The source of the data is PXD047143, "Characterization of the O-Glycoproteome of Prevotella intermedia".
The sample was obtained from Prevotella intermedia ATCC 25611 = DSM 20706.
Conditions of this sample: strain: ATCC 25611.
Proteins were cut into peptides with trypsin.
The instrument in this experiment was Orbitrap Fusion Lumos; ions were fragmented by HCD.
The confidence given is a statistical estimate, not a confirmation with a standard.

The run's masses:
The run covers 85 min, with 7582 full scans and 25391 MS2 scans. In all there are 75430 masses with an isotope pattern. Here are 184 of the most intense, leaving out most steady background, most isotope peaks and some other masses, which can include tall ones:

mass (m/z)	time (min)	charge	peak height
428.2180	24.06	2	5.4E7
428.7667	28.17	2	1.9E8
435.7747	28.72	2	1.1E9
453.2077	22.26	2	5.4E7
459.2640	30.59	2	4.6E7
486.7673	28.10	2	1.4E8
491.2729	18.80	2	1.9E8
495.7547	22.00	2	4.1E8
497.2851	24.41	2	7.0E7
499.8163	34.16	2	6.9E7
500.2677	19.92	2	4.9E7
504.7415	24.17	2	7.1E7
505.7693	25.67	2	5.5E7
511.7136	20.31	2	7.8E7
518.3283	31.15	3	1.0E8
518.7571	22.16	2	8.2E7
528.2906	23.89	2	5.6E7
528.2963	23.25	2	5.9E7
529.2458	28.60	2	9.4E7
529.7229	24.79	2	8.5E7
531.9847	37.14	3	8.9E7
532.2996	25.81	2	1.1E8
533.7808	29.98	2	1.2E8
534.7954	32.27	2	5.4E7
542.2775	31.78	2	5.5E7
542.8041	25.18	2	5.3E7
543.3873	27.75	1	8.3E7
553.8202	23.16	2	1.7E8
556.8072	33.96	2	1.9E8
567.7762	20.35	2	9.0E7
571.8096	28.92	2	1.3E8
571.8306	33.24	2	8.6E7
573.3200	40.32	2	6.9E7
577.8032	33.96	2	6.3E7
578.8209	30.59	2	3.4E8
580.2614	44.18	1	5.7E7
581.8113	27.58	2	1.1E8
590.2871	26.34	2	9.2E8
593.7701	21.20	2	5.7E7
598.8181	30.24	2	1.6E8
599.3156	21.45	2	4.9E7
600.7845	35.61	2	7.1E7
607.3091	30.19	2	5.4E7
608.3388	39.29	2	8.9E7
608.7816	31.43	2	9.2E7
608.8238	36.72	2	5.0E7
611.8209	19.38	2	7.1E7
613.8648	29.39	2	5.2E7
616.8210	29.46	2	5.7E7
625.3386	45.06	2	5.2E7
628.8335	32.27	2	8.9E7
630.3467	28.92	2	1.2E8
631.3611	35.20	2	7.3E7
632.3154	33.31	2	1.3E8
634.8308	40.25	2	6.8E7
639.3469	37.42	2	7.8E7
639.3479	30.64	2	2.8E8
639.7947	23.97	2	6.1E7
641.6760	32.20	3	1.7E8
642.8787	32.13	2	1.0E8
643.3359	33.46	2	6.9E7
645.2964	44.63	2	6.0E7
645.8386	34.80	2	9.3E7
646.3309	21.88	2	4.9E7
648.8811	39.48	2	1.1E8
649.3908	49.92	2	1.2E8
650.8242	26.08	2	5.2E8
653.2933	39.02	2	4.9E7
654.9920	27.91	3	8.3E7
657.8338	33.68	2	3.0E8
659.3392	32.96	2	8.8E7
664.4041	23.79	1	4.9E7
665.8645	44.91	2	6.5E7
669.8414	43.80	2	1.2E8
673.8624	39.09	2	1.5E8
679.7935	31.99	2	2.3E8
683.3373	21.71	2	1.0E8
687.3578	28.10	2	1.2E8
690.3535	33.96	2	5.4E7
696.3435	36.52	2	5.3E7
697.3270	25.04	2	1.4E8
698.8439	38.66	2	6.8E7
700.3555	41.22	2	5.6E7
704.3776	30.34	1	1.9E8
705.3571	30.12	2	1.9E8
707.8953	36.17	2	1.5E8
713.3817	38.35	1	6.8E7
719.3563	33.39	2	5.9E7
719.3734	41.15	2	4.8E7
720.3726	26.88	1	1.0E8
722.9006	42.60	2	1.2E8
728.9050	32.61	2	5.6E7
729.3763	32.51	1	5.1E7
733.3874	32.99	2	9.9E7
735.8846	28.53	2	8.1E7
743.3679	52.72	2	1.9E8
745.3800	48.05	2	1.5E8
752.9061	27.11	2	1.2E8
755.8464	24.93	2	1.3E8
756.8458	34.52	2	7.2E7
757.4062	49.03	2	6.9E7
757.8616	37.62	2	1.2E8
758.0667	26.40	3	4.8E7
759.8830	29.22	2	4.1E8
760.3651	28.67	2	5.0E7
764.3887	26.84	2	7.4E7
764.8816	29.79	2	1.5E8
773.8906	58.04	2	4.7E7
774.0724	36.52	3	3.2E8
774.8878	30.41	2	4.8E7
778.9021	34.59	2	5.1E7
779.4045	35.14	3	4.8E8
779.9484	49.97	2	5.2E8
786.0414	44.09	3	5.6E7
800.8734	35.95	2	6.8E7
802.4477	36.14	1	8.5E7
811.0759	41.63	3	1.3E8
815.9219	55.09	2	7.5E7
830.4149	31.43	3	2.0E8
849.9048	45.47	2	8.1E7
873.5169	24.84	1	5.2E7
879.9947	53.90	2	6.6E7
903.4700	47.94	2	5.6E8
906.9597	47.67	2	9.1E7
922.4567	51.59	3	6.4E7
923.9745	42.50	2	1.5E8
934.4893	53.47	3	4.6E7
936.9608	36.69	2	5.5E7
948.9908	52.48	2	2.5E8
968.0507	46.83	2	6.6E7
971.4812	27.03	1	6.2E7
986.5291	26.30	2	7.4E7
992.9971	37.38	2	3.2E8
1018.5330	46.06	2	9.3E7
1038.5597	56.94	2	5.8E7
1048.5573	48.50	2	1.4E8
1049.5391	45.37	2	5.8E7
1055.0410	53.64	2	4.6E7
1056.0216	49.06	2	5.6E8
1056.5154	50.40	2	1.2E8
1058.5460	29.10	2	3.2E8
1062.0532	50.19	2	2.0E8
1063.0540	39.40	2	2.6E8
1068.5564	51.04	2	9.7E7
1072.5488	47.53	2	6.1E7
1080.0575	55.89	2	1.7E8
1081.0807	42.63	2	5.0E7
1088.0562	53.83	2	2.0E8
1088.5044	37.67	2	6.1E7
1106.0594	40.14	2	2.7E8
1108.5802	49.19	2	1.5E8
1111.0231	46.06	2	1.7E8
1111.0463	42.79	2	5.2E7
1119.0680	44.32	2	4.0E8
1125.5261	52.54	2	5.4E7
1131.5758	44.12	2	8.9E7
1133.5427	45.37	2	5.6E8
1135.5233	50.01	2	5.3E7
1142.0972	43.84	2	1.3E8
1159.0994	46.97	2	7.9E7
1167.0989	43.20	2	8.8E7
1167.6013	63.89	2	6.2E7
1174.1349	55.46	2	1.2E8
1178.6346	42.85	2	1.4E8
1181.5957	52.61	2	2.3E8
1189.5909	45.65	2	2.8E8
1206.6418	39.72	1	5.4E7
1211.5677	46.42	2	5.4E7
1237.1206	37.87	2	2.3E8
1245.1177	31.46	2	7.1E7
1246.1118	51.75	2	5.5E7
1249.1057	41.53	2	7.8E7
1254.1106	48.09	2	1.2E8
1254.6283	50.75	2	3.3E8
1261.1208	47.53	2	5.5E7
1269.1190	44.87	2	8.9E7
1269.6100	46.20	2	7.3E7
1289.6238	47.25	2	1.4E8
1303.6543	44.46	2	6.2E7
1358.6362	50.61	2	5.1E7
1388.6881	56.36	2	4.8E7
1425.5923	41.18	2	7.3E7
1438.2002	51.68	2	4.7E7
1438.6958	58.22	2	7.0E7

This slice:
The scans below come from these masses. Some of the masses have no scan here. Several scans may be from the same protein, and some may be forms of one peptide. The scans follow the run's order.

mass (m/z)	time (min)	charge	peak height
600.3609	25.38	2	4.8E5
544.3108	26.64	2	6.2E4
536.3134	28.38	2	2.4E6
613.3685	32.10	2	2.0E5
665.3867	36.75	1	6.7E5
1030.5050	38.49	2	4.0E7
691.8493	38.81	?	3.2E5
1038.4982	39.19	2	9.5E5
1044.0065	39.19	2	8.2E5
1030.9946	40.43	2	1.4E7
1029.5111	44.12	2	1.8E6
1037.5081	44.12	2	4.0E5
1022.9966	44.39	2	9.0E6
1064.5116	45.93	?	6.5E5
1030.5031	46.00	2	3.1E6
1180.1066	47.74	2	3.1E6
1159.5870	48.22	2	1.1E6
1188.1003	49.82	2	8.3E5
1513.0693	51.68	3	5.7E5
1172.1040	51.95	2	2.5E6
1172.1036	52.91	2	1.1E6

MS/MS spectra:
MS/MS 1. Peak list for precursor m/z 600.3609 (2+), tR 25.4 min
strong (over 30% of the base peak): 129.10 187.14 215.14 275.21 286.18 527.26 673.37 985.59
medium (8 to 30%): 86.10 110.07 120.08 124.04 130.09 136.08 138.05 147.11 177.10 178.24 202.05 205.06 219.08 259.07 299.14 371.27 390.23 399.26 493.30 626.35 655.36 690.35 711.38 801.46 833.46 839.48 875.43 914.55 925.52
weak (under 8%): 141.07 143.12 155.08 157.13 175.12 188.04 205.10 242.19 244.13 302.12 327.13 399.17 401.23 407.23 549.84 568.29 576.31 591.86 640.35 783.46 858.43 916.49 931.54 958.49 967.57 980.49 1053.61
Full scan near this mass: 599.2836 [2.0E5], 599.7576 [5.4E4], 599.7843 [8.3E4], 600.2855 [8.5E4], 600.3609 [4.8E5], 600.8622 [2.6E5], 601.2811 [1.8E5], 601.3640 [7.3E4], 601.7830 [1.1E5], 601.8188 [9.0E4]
Ion assignments:
y1 +K 147.11
y2 +K 275.21
y3 +D 390.23
y4 +W 576.31
y5 +P 673.37
y6 +K 801.46
y6^2 401.23
y7 +I 914.55
y8 +A 985.59
y8^2 493.30
y9^2 +I 549.84
b2 +TI 215.14
b3 +A 286.18
b4 +I 399.26
b8 925.52
b9 +K 1053.61
y1-H2O 129.10
y1-NH3 130.09
y5-H2O 655.36
y6-H2O 783.46
y8-H2O 967.57
a2 187.14
a4 371.27
internal IK 242.19
internal DK 244.13
internal PWD 399.17
internal KPWD 527.26
immonium L/I 86.10
Leading candidate: TIAIKPWDKK
Chance of being right: 0.99

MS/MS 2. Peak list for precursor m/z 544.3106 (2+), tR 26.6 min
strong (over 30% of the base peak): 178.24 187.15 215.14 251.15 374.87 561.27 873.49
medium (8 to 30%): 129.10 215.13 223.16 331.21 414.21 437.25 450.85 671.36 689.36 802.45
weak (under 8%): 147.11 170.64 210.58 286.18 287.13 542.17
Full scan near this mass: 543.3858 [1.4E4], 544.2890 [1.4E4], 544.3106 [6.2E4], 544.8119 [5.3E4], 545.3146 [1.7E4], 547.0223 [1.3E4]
Compared with scan 1, this peptide measures about 112.10 Da lighter. The peaks in common include that scan's b2, b3 and y1. Moved by the same mass, divided by the ion's charge: that scan's y5 to 561.27 (y4 here), y6 to 689.36 (y5 here), y7 to 802.45 (y6 here), y8 to 873.49 (y7 here), y8^2 to 437.25 (y7^2 here).
Ion assignments:
y1 +K 147.11
y4 +PW[+15.9949]D 561.27
y5 +K 689.36
y6 +I 802.45
y7 +A 873.49
y7^2 437.25
b2 +TI 215.14
b3 +A 286.18
y1-H2O 129.10
y5-H2O 671.36
a2 187.15
Leading candidate: TIAIKPW[+15.9949]DK
Chance of being right: 0.70

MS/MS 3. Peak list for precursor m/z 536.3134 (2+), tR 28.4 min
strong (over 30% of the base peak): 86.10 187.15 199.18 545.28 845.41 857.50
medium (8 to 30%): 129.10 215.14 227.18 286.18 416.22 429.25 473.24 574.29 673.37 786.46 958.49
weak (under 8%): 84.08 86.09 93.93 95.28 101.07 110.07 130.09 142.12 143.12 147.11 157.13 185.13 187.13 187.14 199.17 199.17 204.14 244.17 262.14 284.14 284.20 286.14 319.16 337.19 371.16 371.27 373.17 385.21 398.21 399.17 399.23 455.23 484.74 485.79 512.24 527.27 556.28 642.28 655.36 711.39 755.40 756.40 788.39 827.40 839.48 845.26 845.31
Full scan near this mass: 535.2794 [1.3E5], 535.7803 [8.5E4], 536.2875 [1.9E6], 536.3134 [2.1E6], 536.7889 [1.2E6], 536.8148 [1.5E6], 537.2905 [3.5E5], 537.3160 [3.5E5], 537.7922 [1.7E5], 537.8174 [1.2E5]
Relative to scan 1, the neutral mass is about 128.10 Da lighter. Shared peaks include scan 1's b2, b3 and y1. Moved by the same mass, divided by the ion's charge: scan 1's y3 to 262.14 (y2 here), y5 to 545.28 (y4 here), y6 to 673.37 (y5 here), y6^2 to 337.19 (y5^2 here), y7 to 786.46 (y6 here).
Ion assignments:
y1 +K 147.11
y2 +D 262.14
y4 +PW 545.28
y5 +K 673.37
y5^2 337.19
y6 +I 786.46
y7 +A 857.50
y7^2 429.25
y8^2 +I 485.79
b2 +TI 215.14
b3 +A 286.18
y1-H2O 129.10
y1-NH3 130.09
y4-H2O 527.27
y5-H2O 655.36
y7-H2O 839.48
a2 187.15
internal IA-CO 157.13
internal IA 185.13
internal PW 284.14
internal PWD 399.17
immonium K-NH3 84.08
immonium L/I 86.10
Leading candidate: TIAIKPWDK
Chance of being right: 0.99
Apparently also in the isolation window: LIGDVTGPDGK (2+, m/z 536.29): y2 204.14, b2 227.18, b3 284.20, y3 319.16, b4 399.23, y4 416.22, y5 473.24, y6 574.29, y8 788.39, y9 845.41, y10 958.49

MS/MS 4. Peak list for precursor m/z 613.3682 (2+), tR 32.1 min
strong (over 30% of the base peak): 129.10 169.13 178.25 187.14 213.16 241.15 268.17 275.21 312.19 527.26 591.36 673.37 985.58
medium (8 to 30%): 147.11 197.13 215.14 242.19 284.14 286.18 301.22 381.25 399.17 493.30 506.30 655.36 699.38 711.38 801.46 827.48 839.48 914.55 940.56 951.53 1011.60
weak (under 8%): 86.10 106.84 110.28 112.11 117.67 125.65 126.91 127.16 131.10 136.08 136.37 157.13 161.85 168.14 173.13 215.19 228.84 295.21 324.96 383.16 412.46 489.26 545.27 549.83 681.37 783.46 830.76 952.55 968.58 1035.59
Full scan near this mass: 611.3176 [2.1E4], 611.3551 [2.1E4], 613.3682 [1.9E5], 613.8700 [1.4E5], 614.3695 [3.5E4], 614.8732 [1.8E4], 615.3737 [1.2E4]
Compared with scan 1, the neutral mass is about 26.01 Da heavier. The peaks in common include scan 1's y1, y2, y5, y6, y7, y8, y8^2 and y9^2. Moved by the same mass: scan 1's b2 to 241.15, b3 to 312.19, b8 to 951.53.
Ion assignments:
y1 +K 147.11
y2 +K 275.21
y5 +PWD 673.37
y6 +K 801.46
y7 +I 914.55
y8 +A 985.58
y8^2 493.30
y9^2 +I 549.83
b2 +[+26.0157]-TI 241.15
b3 +A 312.19
b8 951.53
y1-H2O 129.10
y5-H2O 655.36
y6-H2O 783.46
a2 213.16
internal IK 242.19
internal PW 284.14
internal PWD 399.17
internal KPWD 527.26
immonium L/I 86.10
Leading candidate: [+26.0157]-TIAIKPWDKK
Chance of being right: 0.80

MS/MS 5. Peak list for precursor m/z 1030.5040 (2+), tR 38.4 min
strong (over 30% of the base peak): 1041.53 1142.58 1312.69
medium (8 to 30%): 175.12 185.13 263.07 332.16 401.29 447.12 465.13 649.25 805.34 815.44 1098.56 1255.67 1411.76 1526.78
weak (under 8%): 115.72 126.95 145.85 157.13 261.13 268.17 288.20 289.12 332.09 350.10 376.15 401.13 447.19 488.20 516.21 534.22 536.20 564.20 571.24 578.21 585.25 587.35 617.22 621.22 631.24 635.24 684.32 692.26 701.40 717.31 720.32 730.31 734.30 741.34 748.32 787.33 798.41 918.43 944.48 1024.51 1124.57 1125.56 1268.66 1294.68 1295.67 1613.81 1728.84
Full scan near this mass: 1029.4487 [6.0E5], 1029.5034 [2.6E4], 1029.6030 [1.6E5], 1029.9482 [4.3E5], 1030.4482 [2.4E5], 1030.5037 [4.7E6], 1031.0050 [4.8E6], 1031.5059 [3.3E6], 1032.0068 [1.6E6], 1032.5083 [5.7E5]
Ion assignments:
y1 +R 175.12
y2 +I 288.20
y3 +L 401.29
y5 +GE 587.35
y6 +N 701.40
y7 +N 815.44
y8 +E 944.48
y9 +P 1041.53
y10 +T 1142.58
y11 +I 1255.67
y12 +G 1312.69
y13 +V 1411.76
y14 +D 1526.78
y15 +S 1613.81
y16 +D 1728.84
b2 +AI 185.13
b3 +M[+15.9949] 332.16
b4 +D 447.19
b5 +S 534.22
b6 +D 649.25
b7 +V 748.32
b8 +G 805.34
b9 +I 918.43
y7-NH3 798.41
y9-NH3 1024.51
y10-H2O 1124.57
y10-NH3 1125.56
y12-H2O 1294.68
y12-NH3 1295.67
b3-CH4SO 268.17
b5-H2O 516.21
b6-CH4SO 585.25
b6-H2O 631.24
b7-CH4SO 684.32
b7-H2O 730.31
b8-CH4SO 741.34
b8-H2O 787.33
a2 157.13
a7 720.32
internal IM[+15.9949] 261.13
internal M[+15.9949]D 263.07
internal M[+15.9949]DS-H2O 332.09
internal M[+15.9949]DS 350.10
internal IM[+15.9949]D 376.15
internal M[+15.9949]DSD 465.13
Leading candidate: AIM[+15.9949]DSDVGITPENNGELIR
Chance of being right: 0.99

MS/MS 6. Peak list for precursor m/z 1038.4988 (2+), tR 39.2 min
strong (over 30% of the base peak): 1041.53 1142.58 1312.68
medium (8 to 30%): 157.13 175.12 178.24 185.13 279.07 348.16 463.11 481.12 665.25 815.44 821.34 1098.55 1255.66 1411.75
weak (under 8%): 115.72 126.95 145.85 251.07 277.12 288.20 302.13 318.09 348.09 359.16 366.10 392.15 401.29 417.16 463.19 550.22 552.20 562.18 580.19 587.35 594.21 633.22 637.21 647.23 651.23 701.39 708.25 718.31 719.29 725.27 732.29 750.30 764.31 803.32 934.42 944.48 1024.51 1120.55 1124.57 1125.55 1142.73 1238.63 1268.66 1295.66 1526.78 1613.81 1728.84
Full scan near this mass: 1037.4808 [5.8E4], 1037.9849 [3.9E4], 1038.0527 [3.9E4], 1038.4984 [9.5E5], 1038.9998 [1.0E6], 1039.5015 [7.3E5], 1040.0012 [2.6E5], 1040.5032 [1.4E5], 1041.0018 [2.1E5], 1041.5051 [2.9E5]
Compared with scan 5, this peptide measures about 15.99 Da heavier. The peaks in common include scan 5's y9, y10, y11, y12, y13, y14, y15 and y16. Shifted by that mass: scan 5's b3 to 348.16, b4 to 463.19, b5 to 550.22, b6 to 665.25, b7 to 764.31.
Ion assignments:
y1 +R 175.12
y2 +I 288.20
y3 +L 401.29
y5 +GE 587.35
y6 +N 701.39
y7 +N 815.44
y8 +E 944.48
y9 +P 1041.53
y10 +T 1142.58
y11 +I 1255.66
y12 +G 1312.68
y13 +V 1411.75
y14 +D 1526.78
y15 +S 1613.81
y16 +D 1728.84
b2 +AI 185.13
b3 +M[+31.9898] 348.16
b4 +D 463.19
b5 +S 550.22
b6 +D 665.25
b7 +V 764.31
b8 +G 821.34
b9 +I 934.42
y9-NH3 1024.51
y10-H2O 1124.57
y10-NH3 1125.55
y11-NH3 1238.63
y12-NH3 1295.66
b6-H2O 647.23
b8-H2O 803.32
a2 157.13
internal M[+31.9898]D-CO 251.07
internal IM[+31.9898] 277.12
internal M[+31.9898]D 279.07
internal SDV 302.13
internal DSD 318.09
internal M[+31.9898]DS-H2O 348.09
internal SDVG 359.16
internal M[+31.9898]DS 366.10
internal IM[+31.9898]D 392.15
internal DSDV 417.16
internal M[+31.9898]DSD 481.12
Leading candidate: AIM[+31.9898]DSDVGITPENNGELIR
Chance of being right: 0.90

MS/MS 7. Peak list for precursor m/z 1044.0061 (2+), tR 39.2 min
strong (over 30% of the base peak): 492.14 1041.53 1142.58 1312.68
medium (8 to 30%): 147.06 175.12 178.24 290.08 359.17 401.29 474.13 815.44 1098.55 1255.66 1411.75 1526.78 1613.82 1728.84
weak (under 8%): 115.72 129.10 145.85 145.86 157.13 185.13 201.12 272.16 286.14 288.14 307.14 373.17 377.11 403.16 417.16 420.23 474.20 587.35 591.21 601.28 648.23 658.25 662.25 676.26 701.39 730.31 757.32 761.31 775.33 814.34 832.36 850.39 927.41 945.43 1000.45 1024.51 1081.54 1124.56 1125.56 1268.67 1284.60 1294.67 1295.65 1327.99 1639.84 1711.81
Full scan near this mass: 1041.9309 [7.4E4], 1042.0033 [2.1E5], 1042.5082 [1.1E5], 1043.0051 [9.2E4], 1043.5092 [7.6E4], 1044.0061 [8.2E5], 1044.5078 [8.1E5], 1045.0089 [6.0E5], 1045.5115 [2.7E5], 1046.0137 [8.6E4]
Ion assignments:
y1 +R 175.12
y3 +LI 401.29
y5 +GE 587.35
y6 +N 701.39
y7 +N 815.44
y9 +PE 1041.53
y10 +T 1142.58
y11 +I 1255.66
y12 +G 1312.68
y13 +V 1411.75
y14 +D 1526.78
y15 +S 1613.82
y16 +D 1728.84
b3 +[+43.0058]-AIM 359.17
b4 +D 474.20
b6 +SD 676.26
b7 +V 775.33
b8 +G 832.36
b9 +I 945.43
y9-NH3 1024.51
y10-H2O 1124.56
y10-NH3 1125.56
y12-H2O 1294.67
y12-NH3 1295.65
y16-NH3 1711.81
b6-H2O 658.25
b7-H2O 757.32
b8-H2O 814.34
internal GIT 272.16
internal DSDV 417.16
Leading candidate: [+43.0058]-AIMDSDVGITPENNGELIR
Chance of being right: 0.25

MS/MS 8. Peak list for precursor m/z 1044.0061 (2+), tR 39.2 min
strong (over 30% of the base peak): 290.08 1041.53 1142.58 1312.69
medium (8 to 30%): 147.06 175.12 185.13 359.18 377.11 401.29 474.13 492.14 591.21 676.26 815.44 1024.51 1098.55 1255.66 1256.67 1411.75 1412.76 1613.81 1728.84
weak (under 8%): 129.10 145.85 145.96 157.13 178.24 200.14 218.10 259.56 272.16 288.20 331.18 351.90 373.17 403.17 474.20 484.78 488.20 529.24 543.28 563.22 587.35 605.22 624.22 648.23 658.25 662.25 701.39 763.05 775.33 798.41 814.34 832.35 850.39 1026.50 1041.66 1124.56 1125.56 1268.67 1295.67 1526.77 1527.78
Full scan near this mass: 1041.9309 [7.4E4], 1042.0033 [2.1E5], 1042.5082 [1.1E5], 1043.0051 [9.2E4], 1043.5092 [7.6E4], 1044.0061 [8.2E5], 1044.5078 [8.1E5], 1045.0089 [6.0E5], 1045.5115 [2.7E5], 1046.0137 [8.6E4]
Compared with scan 6, the neutral mass is about 11.01 Da heavier. Shared peaks include scan 6's y9, y10, y11, y12, y13, y14, y15 and y16. Moved by the same mass: scan 6's b3 to 359.18, b4 to 474.20, b6 to 676.26, b7 to 775.33, b8 to 832.35.
Ion assignments:
y1 +R 175.12
y2 +I 288.20
y3 +L 401.29
y5 +GE 587.35
y6 +N 701.39
y7 +N 815.44
y9 +PE 1041.53
y10 +T 1142.58
y11 +I 1255.66
y12 +G 1312.69
y13 +V 1411.75
y14 +D 1526.77
y15 +S 1613.81
y16 +D 1728.84
b3 +[+43.0058]-AIM 359.18
b4 +D 474.20
b6 +SD 676.26
b7 +V 775.33
b8 +G 832.35
y7-NH3 798.41
y9-NH3 1024.51
y10-H2O 1124.56
y10-NH3 1125.56
y12-NH3 1295.67
b6-H2O 658.25
b8-H2O 814.34
a2 200.14
a3 331.18
internal GIT 272.16
y11 M+1 1256.67
y13 M+1 1412.76
y14 M+1 1527.78
Leading candidate: [+43.0058]-AIMDSDVGITPENNGELIR
Chance of being right: 0.60

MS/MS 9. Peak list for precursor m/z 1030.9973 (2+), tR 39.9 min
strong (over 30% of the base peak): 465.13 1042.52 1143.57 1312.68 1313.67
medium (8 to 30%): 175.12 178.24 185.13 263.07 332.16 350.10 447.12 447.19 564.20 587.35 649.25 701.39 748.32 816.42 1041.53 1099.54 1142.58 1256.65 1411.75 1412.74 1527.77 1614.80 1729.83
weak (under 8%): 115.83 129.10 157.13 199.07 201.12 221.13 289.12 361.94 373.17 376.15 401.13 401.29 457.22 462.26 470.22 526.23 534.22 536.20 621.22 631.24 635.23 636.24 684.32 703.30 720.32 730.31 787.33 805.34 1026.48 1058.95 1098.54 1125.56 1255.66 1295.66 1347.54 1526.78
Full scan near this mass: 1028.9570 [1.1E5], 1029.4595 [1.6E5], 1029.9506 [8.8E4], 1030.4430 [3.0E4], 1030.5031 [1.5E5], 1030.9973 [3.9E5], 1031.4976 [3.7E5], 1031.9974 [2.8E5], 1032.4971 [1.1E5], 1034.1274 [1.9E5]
Compared with scan 5, the neutral mass is about 0.99 Da heavier. Recurring here: that scan's b5, b6, b7, b8, y1, y3, y5 and y6. Moved by the same mass: scan 5's y7 to 816.42, y9 to 1042.52, y10 to 1143.57, y11 to 1256.65, y12 to 1313.67.
Ion assignments:
y1 +R 175.12
y3 +LI 401.29
y5 +GE 587.35
y6 +N 701.39
y7 +N[+0.9840] 816.42
y9 +PE 1042.52
y10 +T 1143.57
y11 +I 1256.65
y12 +G 1313.67
y13 +V 1412.74
y14 +D 1527.77
y15 +S 1614.80
y16 +D 1729.83
b2 +AI 185.13
b3 +M[+15.9949] 332.16
b4 +D 447.19
b5 +S 534.22
b6 +D 649.25
b7 +V 748.32
b8 +G 805.34
y10-H2O 1125.56
y12-H2O 1295.66
b5-CH4SO 470.22
b6-H2O 631.24
b7-CH4SO 684.32
b7-H2O 730.31
b8-H2O 787.33
a2 157.13
a7 720.32
internal M[+15.9949]D 263.07
internal M[+15.9949]DS 350.10
internal IM[+15.9949]D 376.15
internal M[+15.9949]DSD 465.13
Leading candidate: AIM[+15.9949]DSDVGITPEN[+0.9840]NGELIR
Chance of being right: 0.90
Next best: AIM[+15.9949]DSDVGITPENN[+0.9840]GELIR - 0.10
The fragments leave the site open.

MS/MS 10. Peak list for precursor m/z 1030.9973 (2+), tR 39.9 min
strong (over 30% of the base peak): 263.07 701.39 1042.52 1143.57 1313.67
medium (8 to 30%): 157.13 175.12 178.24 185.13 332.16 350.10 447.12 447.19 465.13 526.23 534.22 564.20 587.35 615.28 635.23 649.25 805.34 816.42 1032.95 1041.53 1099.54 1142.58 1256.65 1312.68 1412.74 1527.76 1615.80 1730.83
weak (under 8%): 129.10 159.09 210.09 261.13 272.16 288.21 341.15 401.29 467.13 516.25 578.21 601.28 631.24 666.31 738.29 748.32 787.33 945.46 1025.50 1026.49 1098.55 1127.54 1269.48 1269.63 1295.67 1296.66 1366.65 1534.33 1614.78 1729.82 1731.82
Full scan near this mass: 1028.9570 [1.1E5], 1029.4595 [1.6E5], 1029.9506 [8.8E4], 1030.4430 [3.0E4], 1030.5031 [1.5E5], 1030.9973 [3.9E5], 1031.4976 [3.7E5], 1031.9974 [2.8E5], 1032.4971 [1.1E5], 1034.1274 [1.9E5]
Same precursor as scan 9 and at about the same time. The peaks in common include scan 9's y9, y10, y11, y12, y13, y14, y15 and y16.
Ion assignments:
y1 +R 175.12
y2 +I 288.21
y3 +L 401.29
y5 +GE 587.35
y6 +N 701.39
y7 +N[+0.9840] 816.42
y8 +E 945.46
y9 +P 1042.52
y10 +T 1143.57
y11 +I 1256.65
y12 +G 1313.67
y13 +V 1412.74
y14 +D 1527.76
y15 +S 1614.78
y16 +D 1729.82
b2 +AI 185.13
b3 +M[+15.9949] 332.16
b4 +D 447.19
b5 +S 534.22
b6 +D 649.25
b7 +V 748.32
b8 +G 805.34
y9-NH3 1025.50
y12-H2O 1295.67
b6-H2O 631.24
b8-H2O 787.33
a2 157.13
internal IM[+15.9949] 261.13
internal M[+15.9949]D 263.07
internal GIT 272.16
internal M[+15.9949]DS 350.10
internal M[+15.9949]DSD 465.13
y9-NH3 M+1 1026.49
y15 M+1 1615.80
y16 M+1 1730.83
Leading candidate: AIM[+15.9949]DSDVGITPEN[+0.9840]NGELIR
Chance of being right: 0.85
Next best: AIM[+15.9949]DSDVGITPENN[+0.9840]GELIR - 0.15
The fragments leave the site open.

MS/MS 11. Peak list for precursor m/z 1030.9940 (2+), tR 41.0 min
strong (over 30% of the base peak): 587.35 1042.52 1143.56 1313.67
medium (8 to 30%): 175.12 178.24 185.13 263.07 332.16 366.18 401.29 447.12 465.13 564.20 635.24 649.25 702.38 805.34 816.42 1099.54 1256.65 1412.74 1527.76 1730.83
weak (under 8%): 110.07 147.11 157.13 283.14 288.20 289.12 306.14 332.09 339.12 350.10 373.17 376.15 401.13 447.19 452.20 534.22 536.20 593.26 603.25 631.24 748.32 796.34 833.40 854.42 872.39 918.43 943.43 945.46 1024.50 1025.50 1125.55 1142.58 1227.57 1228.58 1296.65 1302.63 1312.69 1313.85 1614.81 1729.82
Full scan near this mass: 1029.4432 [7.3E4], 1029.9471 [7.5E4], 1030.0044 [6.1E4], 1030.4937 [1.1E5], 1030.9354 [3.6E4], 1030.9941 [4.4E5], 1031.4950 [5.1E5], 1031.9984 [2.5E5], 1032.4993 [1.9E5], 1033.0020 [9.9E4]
The same precursor as scan 9. A modification may sit on another residue here, which would move the fragments between the two sites. Shared peaks include that scan's y9, y10, y11, y12, y13, y14, y15 and y16.
Ion assignments:
y1 +R 175.12
y2 +I 288.20
y3 +L 401.29
y5 +GE 587.35
y6 +N[+0.9840] 702.38
y7 +N 816.42
y8 +E 945.46
y9 +P 1042.52
y10 +T 1143.56
y11 +I 1256.65
y12 +G 1313.67
y13 +V 1412.74
y14 +D 1527.76
y15 +S 1614.81
y16 +D 1729.82
b2 +AI 185.13
b3 +M[+15.9949] 332.16
b4 +D 447.19
b5 +S 534.22
b6 +D 649.25
b7 +V 748.32
b8 +G 805.34
b9 +I 918.43
y9-H2O 1024.50
y9-NH3 1025.50
y10-H2O 1125.55
y12-NH3 1296.65
b6-H2O 631.24
a2 157.13
internal M[+15.9949]D 263.07
internal M[+15.9949]DS-H2O 332.09
internal M[+15.9949]DS 350.10
internal IM[+15.9949]D 376.15
internal M[+15.9949]DSD 465.13
y16 M+1 1730.83
Leading candidate: AIM[+15.9949]DSDVGITPENN[+0.9840]GELIR
Chance of being right: 0.99

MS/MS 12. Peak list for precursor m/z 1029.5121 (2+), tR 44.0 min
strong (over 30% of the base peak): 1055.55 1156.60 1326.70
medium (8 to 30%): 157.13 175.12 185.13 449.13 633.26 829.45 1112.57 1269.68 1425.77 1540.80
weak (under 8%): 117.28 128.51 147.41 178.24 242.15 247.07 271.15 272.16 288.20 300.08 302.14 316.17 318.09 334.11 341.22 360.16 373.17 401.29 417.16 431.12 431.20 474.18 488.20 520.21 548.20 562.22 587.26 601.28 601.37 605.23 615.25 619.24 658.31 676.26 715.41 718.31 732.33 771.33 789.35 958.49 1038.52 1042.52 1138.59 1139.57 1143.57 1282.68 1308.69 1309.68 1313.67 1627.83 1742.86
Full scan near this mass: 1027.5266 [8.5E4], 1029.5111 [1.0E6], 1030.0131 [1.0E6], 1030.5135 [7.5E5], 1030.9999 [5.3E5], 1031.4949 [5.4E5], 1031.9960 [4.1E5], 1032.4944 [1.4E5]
Against scan 5, this peptide measures about 1.98 Da lighter. The peaks in common include scan 5's b2, y1, y2 and y3.
Ion assignments:
y1 +R 175.12
y2 +I 288.20
y3 +L 401.29
y5 +GE[+14.0157] 601.37
y6 +N 715.41
y7 +N 829.45
y8 +E 958.49
y9 +P 1055.55
y10 +T 1156.60
y11 +I 1269.68
y12 +G 1326.70
y13 +V 1425.77
y14 +D 1540.80
y15 +S 1627.83
y16 +D 1742.86
b2 +AI 185.13
b3 +M 316.17
b4 +D 431.20
b6 +SD 633.26
b7 +V 732.33
b8 +G 789.35
y9-NH3 1038.52
y10-H2O 1138.59
y10-NH3 1139.57
y12-H2O 1308.69
y12-NH3 1309.68
b6-H2O 615.25
b8-H2O 771.33
a2 157.13
internal MD 247.07
internal GIT 272.16
internal DSD-H2O 300.08
internal SDV 302.14
internal DSD 318.09
internal MDS 334.11
internal IMD 360.16
internal DSDV 417.16
internal MDSD 449.13
Leading candidate: AIMDSDVGITPENNGE[+14.0157]LIR
Chance of being right: 0.90

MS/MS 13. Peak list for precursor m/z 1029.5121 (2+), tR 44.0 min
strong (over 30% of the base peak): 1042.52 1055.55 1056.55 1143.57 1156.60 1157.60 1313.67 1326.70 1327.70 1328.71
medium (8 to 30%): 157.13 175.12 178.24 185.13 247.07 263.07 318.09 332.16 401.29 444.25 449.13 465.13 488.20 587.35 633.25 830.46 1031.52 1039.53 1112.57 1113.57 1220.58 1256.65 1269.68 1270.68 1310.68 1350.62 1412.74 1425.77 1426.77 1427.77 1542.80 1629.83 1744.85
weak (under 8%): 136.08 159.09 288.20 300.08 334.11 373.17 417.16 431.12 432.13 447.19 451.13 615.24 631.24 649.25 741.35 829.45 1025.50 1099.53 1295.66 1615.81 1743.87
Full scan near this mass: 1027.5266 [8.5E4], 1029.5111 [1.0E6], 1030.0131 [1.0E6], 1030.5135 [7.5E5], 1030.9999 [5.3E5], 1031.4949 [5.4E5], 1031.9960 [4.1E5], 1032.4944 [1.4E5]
Ion assignments:
y1 +R 175.12
y2 +I 288.20
y3 +L 401.29
y5 +GE 587.35
y9 1055.55
y10 +T 1156.60
y11 +I 1269.68
y12 +G 1326.70
y13 +V 1425.77
b2 +AI 185.13
b6 633.25
b6-H2O 615.24
a2 157.13
internal DSD-H2O 300.08
internal DSD 318.09
internal MDS 334.11
internal DSDV 417.16
internal IMDS 447.19
internal MDSD 449.13
Leading candidate: AIMDSDVGITPE[+14.0157]NNGELIR
Chance of being right: 0.40
Next best: AIMDSDVGITPENNGE[+14.0157]LIR - 0.15
The fragments leave the site open.

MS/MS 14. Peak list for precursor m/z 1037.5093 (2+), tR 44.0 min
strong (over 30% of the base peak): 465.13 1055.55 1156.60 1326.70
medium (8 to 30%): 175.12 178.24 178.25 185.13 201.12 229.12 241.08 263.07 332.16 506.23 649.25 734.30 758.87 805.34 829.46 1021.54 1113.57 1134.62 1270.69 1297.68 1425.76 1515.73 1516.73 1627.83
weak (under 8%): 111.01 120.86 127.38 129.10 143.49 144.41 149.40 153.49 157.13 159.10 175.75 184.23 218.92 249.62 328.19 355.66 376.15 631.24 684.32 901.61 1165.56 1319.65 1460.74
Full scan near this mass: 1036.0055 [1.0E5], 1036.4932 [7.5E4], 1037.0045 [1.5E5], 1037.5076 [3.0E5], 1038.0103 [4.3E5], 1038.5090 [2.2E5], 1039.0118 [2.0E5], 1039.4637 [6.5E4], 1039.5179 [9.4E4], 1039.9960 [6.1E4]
Relative to scan 5, this peptide measures about 14.01 Da heavier. Recurring here: that scan's b2, b3, b6, b8 and y1. Moved by the same mass: that scan's y7 to 829.46, y9 to 1055.55, y10 to 1156.60, y12 to 1326.70, y13 to 1425.76.
Ion assignments:
y1 +R 175.12
y7 829.46
y9 +PE 1055.55
y10 +T 1156.60
y12 +GI 1326.70
y13 +V 1425.76
y15 +SD 1627.83
b2 +AI 185.13
b3 +M[+15.9949] 332.16
b6 +DSD 649.25
b8 +VG 805.34
b6-H2O 631.24
b7-CH4SO 684.32
a2 157.13
internal M[+15.9949]D 263.07
internal IM[+15.9949]D 376.15
internal M[+15.9949]DSD 465.13
Leading candidate: AIM[+15.9949]DSDVGITPENNGE[+14.0157]LIR
Chance of being right: 0.80

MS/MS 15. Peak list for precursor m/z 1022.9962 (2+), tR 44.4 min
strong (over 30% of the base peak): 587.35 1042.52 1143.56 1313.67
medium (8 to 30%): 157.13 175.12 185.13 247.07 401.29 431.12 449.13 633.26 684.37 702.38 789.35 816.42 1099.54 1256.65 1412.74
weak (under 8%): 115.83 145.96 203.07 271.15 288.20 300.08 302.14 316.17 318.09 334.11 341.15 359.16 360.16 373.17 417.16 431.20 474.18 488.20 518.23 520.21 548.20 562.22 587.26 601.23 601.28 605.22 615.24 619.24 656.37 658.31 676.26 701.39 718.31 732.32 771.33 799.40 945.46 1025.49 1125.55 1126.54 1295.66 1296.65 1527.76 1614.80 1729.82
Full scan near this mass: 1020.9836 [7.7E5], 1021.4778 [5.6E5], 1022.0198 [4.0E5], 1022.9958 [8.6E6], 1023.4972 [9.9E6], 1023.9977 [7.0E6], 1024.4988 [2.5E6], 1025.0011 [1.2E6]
Against scan 11, this peptide measures about 16.00 Da lighter. Recurring here: scan 11's y9, y10, y11, y12, y13, y14, y15 and y16. Moved by the same mass: scan 11's b3 to 316.17, b4 to 431.20, b5 to 518.23, b6 to 633.26, b7 to 732.32.
Ion assignments:
y1 +R 175.12
y2 +I 288.20
y3 +L 401.29
y5 +GE 587.35
y6 +N[+0.9840] 702.38
y7 +N 816.42
y8 +E 945.46
y9 +P 1042.52
y10 +T 1143.56
y11 +I 1256.65
y12 +G 1313.67
y13 +V 1412.74
y14 +D 1527.76
y15 +S 1614.80
y16 +D 1729.82
b2 +AI 185.13
b3 +M 316.17
b4 +D 431.20
b5 +S 518.23
b6 +D 633.26
b7 +V 732.32
b8 +G 789.35
y6-H2O 684.37
y7-NH3 799.40
y9-NH3 1025.49
y10-H2O 1125.55
y10-NH3 1126.54
y12-H2O 1295.66
y12-NH3 1296.65
b6-H2O 615.24
b8-H2O 771.33
a2 157.13
internal DS 203.07
internal MD 247.07
internal DSD-H2O 300.08
internal SDV 302.14
internal DSD 318.09
internal MDS 334.11
internal PEN 341.15
internal SDVG 359.16
internal IMD 360.16
internal DSDV 417.16
internal MDSD 449.13
Leading candidate: AIMDSDVGITPENN[+0.9840]GELIR
Chance of being right: 0.90
Next best: AIMDSDVGITPEN[+0.9840]NGELIR - 0.10
The fragments leave the site open.

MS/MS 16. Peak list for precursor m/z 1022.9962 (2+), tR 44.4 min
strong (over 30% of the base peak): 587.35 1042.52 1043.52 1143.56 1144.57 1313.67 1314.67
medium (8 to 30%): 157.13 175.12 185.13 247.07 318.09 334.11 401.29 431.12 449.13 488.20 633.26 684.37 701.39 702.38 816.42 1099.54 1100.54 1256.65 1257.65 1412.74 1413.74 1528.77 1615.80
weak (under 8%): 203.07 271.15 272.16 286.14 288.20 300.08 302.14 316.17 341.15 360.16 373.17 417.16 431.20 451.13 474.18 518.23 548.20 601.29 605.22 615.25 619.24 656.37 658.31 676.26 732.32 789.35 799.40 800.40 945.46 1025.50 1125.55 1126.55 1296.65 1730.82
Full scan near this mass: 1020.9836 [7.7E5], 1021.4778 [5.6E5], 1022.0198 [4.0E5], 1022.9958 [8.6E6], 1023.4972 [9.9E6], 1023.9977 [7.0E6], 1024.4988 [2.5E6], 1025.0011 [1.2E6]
The same precursor as scan 15 and at about the same time. Shared peaks include scan 15's y6, y7, y8, y9, y10, y11, y12 and y13.
Ion assignments:
y1 +R 175.12
y2 +I 288.20
y3 +L 401.29
y5 +GE 587.35
y6 +N[+0.9840] 702.38
y7 +N 816.42
y8 +E 945.46
y9 +P 1042.52
y10 +T 1143.56
y11 +I 1256.65
y12 +G 1313.67
y13 +V 1412.74
b2 +AI 185.13
b3 +M 316.17
b4 +D 431.20
b5 +S 518.23
b6 +D 633.26
b7 +V 732.32
b8 +G 789.35
y6-H2O 684.37
y7-NH3 799.40
y9-NH3 1025.50
y10-H2O 1125.55
y12-NH3 1296.65
b6-H2O 615.25
a2 157.13
internal DS 203.07
internal MD 247.07
internal GIT 272.16
internal DSD-H2O 300.08
internal SDV 302.14
internal DSD 318.09
internal MDS 334.11
internal PEN 341.15
internal IMD 360.16
internal DSDV 417.16
internal MDSD 449.13
y9 M+1 1043.52
Leading candidate: AIMDSDVGITPENN[+0.9840]GELIR
Chance of being right: 0.85
Next best: AIMDSDVGITPEN[+0.9840]NGELIR - 0.10
The fragments leave the site open.

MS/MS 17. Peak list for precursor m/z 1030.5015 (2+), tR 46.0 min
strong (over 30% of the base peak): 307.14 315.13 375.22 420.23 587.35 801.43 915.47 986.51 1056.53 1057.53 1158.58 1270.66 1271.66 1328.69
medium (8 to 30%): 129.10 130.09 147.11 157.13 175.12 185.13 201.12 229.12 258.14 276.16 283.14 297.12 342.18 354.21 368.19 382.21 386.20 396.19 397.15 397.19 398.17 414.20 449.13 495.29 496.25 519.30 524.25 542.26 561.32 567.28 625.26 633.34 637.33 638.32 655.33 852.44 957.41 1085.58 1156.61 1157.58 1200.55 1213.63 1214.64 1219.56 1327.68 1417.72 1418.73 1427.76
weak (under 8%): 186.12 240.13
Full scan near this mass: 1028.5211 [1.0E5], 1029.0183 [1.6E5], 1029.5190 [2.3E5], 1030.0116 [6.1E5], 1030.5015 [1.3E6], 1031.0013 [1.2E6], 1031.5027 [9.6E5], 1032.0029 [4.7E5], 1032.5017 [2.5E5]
Ion assignments:
y1 +R 175.12
y5 587.35
y9 1057.53
y10 +T 1158.58
y11 +I 1271.66
y12 +G 1328.69
y13 +V 1427.76
b2 +AI 185.13
a2 157.13
Leading candidate: AIMDSDVGITP[+15.9949]ENNGELIR
Chance of being right: 0.35

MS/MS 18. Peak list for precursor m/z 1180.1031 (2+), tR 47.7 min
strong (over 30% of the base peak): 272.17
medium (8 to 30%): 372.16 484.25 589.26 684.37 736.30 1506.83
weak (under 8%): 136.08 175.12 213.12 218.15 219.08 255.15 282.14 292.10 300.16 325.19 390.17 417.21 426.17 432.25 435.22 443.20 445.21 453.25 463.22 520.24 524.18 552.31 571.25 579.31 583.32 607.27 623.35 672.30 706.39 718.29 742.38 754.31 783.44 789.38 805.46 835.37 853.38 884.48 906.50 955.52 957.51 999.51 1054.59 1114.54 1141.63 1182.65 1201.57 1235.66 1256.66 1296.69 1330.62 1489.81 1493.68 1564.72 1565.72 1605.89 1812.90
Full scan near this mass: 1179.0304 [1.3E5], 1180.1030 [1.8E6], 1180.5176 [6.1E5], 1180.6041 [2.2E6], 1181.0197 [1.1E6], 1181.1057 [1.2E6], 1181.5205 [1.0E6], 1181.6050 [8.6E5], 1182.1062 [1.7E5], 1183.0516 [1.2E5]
Ion assignments:
y1 +R 175.12
y2 +P 272.17
y4 +PD 484.25
y5 +V 583.32
y6 +T 684.37
y7 +V 783.44
y8 +T 884.48
y9 +A 955.52
y10 +V 1054.59
y11 +Q 1182.65
y12 +N 1296.69
y14 +PL 1506.83
y15 +V 1605.89
b2 +[+26.0157]-VS 213.12
b3 +S 300.16
b4 +Y 463.22
b5 +G 520.24
b6 +S 607.27
b7 +M[+15.9949] 754.31
b8 +V 853.38
y2-NH3 255.15
y14-NH3 1489.81
b3-H2O 282.14
b4-H2O 445.21
b6-H2O 589.26
b7-H2O 736.30
b8-CH4SO 789.38
b8-H2O 835.37
b10-CH4SO 999.51
a4 435.22
internal GSM[+15.9949] 292.10
internal PLN 325.19
internal PLNQ 453.25
internal PLNQV 552.31
internal PLNQVA 623.35
immonium Y 136.08
Leading candidate: [+26.0157]-VSSYGSM[+15.9949]VPLNQVATVTVPDPR
Chance of being right: 0.90

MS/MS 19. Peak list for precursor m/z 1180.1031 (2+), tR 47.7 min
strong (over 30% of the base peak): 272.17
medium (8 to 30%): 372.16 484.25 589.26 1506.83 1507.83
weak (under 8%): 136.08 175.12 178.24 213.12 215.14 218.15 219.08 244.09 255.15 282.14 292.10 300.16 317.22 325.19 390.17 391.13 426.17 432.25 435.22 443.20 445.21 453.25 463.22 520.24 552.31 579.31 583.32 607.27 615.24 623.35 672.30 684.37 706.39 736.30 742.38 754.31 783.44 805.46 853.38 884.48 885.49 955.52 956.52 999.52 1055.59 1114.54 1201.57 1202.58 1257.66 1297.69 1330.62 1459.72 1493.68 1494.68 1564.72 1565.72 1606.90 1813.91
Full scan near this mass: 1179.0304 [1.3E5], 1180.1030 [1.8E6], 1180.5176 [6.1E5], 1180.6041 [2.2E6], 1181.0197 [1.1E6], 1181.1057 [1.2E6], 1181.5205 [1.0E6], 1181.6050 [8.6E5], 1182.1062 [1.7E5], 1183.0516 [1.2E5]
The same precursor as scan 18 and at about the same time. Shared peaks include scan 18's y2, y4, y5, y6, y7, y8, y9 and y14.
Ion assignments:
y1 +R 175.12
y2 +P 272.17
y4 +PD 484.25
y5 +V 583.32
y6 +T 684.37
y7 +V 783.44
y8 +T 884.48
y9 +A 955.52
y14 1506.83
b2 +[+26.0157]-VS 213.12
b3 +S 300.16
b4 +Y 463.22
b5 +G 520.24
b6 +S 607.27
b7 +M[+15.9949] 754.31
b8 +V 853.38
y2-NH3 255.15
b3-H2O 282.14
b4-H2O 445.21
b6-H2O 589.26
b7-H2O 736.30
b10-CH4SO 999.52
a4 435.22
internal GSM[+15.9949] 292.10
internal PLN 325.19
internal PLNQ 453.25
internal PLNQV 552.31
internal PLNQVA 623.35
immonium Y 136.08
y8 M+1 885.49
y9 M+1 956.52
Leading candidate: [+26.0157]-VSSYGSM[+15.9949]VPLNQVATVTVPDPR
Chance of being right: 0.90

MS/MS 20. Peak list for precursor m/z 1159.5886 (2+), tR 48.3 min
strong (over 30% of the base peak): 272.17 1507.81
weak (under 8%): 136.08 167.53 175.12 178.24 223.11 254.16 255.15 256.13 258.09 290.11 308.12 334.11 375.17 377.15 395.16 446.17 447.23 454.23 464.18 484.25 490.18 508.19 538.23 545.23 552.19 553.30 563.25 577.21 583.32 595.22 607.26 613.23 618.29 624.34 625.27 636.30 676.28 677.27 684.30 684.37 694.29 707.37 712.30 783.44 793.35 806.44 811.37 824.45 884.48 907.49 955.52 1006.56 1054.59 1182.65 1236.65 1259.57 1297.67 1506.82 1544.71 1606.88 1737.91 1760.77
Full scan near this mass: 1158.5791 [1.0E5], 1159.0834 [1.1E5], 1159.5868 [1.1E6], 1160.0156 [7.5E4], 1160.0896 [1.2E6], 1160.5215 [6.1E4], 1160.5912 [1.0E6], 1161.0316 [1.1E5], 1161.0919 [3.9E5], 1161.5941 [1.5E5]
Against scan 18, this peptide measures about 41.03 Da lighter. The peaks in common include that scan's y4, y5, y6, y7, y8, y9, y10 and y11.
Ion assignments:
y1 +R 175.12
y2 +P 272.17
y4 +PD 484.25
y5 +V 583.32
y6 +T 684.37
y7 +V 783.44
y8 +T 884.48
y9 +A 955.52
y10 +V 1054.59
y11 +Q 1182.65
y12 +N[+0.9840] 1297.67
y14 +PL 1507.81
y15 +V 1606.88
y16 +M 1737.91
b7 712.30
b8 +V 811.37
y2-H2O 254.16
y2-NH3 255.15
b3-H2O 256.13
b6-H2O 563.25
b7-H2O 694.29
b8-H2O 793.35
a7 684.30
internal SYG-H2O 290.11
internal SYG 308.12
internal GSMV 375.17
internal SSYG 395.16
internal PLN[+0.9840]Q 454.23
internal PLN[+0.9840]QV 553.30
internal PLN[+0.9840]QVA 624.34
immonium Y 136.08
Leading candidate: VSSYGSMVPLN[+0.9840]QVATVTVPDPR
Chance of being right: 0.95

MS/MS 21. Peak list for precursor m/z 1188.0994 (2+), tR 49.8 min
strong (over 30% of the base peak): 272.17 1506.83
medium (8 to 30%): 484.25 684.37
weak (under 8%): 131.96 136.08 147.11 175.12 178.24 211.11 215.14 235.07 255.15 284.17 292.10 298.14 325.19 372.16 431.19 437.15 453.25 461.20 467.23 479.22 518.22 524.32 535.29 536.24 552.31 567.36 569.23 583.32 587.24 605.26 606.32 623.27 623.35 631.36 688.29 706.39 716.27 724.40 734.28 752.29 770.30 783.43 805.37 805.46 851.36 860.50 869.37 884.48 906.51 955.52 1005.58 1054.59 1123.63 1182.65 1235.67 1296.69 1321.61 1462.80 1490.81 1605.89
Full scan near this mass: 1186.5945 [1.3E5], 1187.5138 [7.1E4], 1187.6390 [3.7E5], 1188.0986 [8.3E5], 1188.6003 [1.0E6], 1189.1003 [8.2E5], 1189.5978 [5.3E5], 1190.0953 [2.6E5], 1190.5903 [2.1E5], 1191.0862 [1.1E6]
Relative to scan 18, this peptide measures about 15.99 Da heavier. The peaks in common include scan 18's y7, y8, y9, y10, y11, y12, y14 and y15. Shifted by that mass: scan 18's b4 to 479.22, b5 to 536.24, b6 to 623.27, b7 to 770.30, b8 to 869.37.
Ion assignments:
y1 +R 175.12
y2 +P 272.17
y4 +PD 484.25
y5 +V 583.32
y6 +T 684.37
y7 +V 783.43
y8 +T 884.48
y9 +A 955.52
y10 +V 1054.59
y11 +Q 1182.65
y12 +N 1296.69
y14 +PL 1506.83
y15 +V 1605.89
b4 479.22
b5 +G 536.24
b6 +S 623.27
b7 +M[+15.9949] 770.30
b8 +V 869.37
b12 1321.61
y2-NH3 255.15
y4-NH3 467.23
b2-H2O 211.11
b3-H2O 298.14
b4-H2O 461.20
b5-H2O 518.22
b6-H2O 605.26
b7-H2O 752.29
b8-CH4SO 805.37
b8-H2O 851.36
internal SM[+15.9949] 235.07
internal GSM[+15.9949] 292.10
internal PLN 325.19
internal SM[+15.9949]VP 431.19
internal PLNQ 453.25
internal PLNQV 552.31
internal PLNQVA 623.35
immonium Y 136.08
Leading candidate: [+42.0106]-VSSYGSM[+15.9949]VPLNQVATVTVPDPR
Chance of being right: 0.85

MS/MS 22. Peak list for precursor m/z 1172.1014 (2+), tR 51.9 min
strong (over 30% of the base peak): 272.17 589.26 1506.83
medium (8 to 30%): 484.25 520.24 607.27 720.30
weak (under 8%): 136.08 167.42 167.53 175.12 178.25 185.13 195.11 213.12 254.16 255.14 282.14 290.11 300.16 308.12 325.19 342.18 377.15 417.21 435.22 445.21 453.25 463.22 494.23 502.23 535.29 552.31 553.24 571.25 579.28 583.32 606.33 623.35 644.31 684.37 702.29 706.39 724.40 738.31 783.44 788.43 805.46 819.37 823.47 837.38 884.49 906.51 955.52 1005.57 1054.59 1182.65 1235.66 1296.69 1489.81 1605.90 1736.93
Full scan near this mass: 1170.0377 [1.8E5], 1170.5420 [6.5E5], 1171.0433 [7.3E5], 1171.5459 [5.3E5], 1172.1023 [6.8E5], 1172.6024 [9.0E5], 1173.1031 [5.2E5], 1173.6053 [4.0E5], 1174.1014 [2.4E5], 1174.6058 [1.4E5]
Compared with scan 18, this peptide measures about 16.00 Da lighter. Shared peaks include that scan's y7, y8, y9, y10, y11, y12, y14 and y15. Moved by the same mass: scan 18's b7 to 738.31, b8 to 837.38.
Ion assignments:
y1 +R 175.12
y2 +P 272.17
y4 +PD 484.25
y5 +V 583.32
y6 +T 684.37
y7 +V 783.44
y8 +T 884.49
y9 +A 955.52
y10 +V 1054.59
y11 +Q 1182.65
y12 +N 1296.69
y14 +PL 1506.83
y15 +V 1605.90
y16 +M 1736.93
b2 +[+26.0157]-VS 213.12
b3 +S 300.16
b4 +Y 463.22
b5 +G 520.24
b6 +S 607.27
b7 +M 738.31
b8 +V 837.38
y2-H2O 254.16
y2-NH3 255.14
y14-NH3 1489.81
b2-H2O 195.11
b3-H2O 282.14
b4-H2O 445.21
b5-H2O 502.23
b6-H2O 589.26
b7-H2O 720.30
b8-H2O 819.37
a2 185.13
a4 435.22
a6 579.28
internal SYG-H2O 290.11
internal SYG 308.12
internal PLN 325.19
internal NQV 342.18
internal PLNQ 453.25
internal PLNQV 552.31
internal PLNQVA 623.35
immonium Y 136.08
Leading candidate: [+26.0157]-VSSYGSMVPLNQVATVTVPDPR
Chance of being right: 0.90

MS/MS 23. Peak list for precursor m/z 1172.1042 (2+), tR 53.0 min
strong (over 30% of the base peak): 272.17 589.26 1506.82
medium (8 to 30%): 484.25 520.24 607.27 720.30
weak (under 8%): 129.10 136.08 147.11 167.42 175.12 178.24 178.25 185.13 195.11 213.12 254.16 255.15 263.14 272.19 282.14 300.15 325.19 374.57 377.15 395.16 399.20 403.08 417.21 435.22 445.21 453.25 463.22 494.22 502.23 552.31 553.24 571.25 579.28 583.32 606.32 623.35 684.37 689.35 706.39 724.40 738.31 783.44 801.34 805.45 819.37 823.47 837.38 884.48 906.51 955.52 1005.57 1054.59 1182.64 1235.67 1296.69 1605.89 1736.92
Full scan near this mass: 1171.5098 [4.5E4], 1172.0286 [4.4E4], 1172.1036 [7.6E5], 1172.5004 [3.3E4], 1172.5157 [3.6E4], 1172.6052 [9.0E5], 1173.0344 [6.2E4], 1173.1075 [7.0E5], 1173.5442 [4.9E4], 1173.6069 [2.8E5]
The same precursor as scan 22. Recurring here: scan 22's y8, y9, y10, y11, y12, y14, y15 and y16.
Ion assignments:
y1 +R 175.12
y2 +P 272.17
y4 +PD 484.25
y5 +V 583.32
y6 +T 684.37
y7 +V 783.44
y8 +T 884.48
y9 +A 955.52
y10 +V 1054.59
y11 +Q 1182.64
y12 +N 1296.69
y14 +PL 1506.82
y15 +V 1605.89
y16 +M 1736.92
b2 +[+26.0157]-VS 213.12
b3 +S 300.15
b4 +Y 463.22
b5 +G 520.24
b6 +S 607.27
b7 +M 738.31
b8 +V 837.38
y2-H2O 254.16
y2-NH3 255.15
b2-H2O 195.11
b3-H2O 282.14
b4-H2O 445.21
b5-H2O 502.23
b6-H2O 589.26
b7-H2O 720.30
b8-H2O 819.37
a2 185.13
a4 435.22
a6 579.28
internal PLN 325.19
internal SSYG 395.16
internal PLNQ 453.25
internal PLNQV 552.31
internal PLNQVA 623.35
immonium Y 136.08
Leading candidate: [+26.0157]-VSSYGSMVPLNQVATVTVPDPR
Chance of being right: 0.90

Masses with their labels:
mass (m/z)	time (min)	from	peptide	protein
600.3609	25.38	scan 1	TIAIKPWDKK	frr
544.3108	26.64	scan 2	TIAIKPW[+15.9949]DK (uncertain)	frr, if the peptide is right
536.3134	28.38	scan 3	TIAIKPWDK	frr
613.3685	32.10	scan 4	[+26.0157]-TIAIKPWDKK (uncertain)	frr, if the peptide is right
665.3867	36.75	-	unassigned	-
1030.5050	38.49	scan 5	AIM[+15.9949]DSDVGITPENNGELIR	frr
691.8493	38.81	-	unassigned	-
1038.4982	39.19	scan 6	AIM[+31.9898]DSDVGITPENNGELIR	frr
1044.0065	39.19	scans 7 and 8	[+43.0058]-AIMDSDVGITPENNGELIR (uncertain)	frr, if the peptide is right
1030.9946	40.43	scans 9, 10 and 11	AIM[+15.9949]DSDVGITPENN[+0.9840]GELIR	frr
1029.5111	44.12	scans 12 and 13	AIMDSDVGITPENNGE[+14.0157]LIR	frr
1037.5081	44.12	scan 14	AIM[+15.9949]DSDVGITPENNGE[+14.0157]LIR (uncertain)	frr, if the peptide is right
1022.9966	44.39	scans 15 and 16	AIMDSDVGITPENN[+0.9840]GELIR (site uncertain)	frr
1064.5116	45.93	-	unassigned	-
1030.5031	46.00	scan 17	AIMDSDVGITP[+15.9949]ENNGELIR (only a guess)	frr, if the peptide is right
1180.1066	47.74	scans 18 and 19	[+26.0157]-VSSYGSM[+15.9949]VPLNQVATVTVPDPR	frr
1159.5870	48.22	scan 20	VSSYGSMVPLN[+0.9840]QVATVTVPDPR	frr
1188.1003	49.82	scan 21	[+42.0106]-VSSYGSM[+15.9949]VPLNQVATVTVPDPR	frr
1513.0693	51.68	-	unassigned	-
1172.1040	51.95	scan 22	[+26.0157]-VSSYGSMVPLNQVATVTVPDPR	frr
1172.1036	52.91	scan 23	[+26.0157]-VSSYGSMVPLNQVATVTVPDPR	frr

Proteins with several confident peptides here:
- Scans 1, 3, 5, 6, 9, 10, 11, 12, 15, 16, 18, 19, 20, 21, 22 and 23: 4 peptides of Ribosome-recycling factor (frr, A0A0H5B560). These scans cover residues 44-75 and 83-101 of its 186 residues. Scans 2, 4, 7, 8, 13, 14 and 17 may belong here too.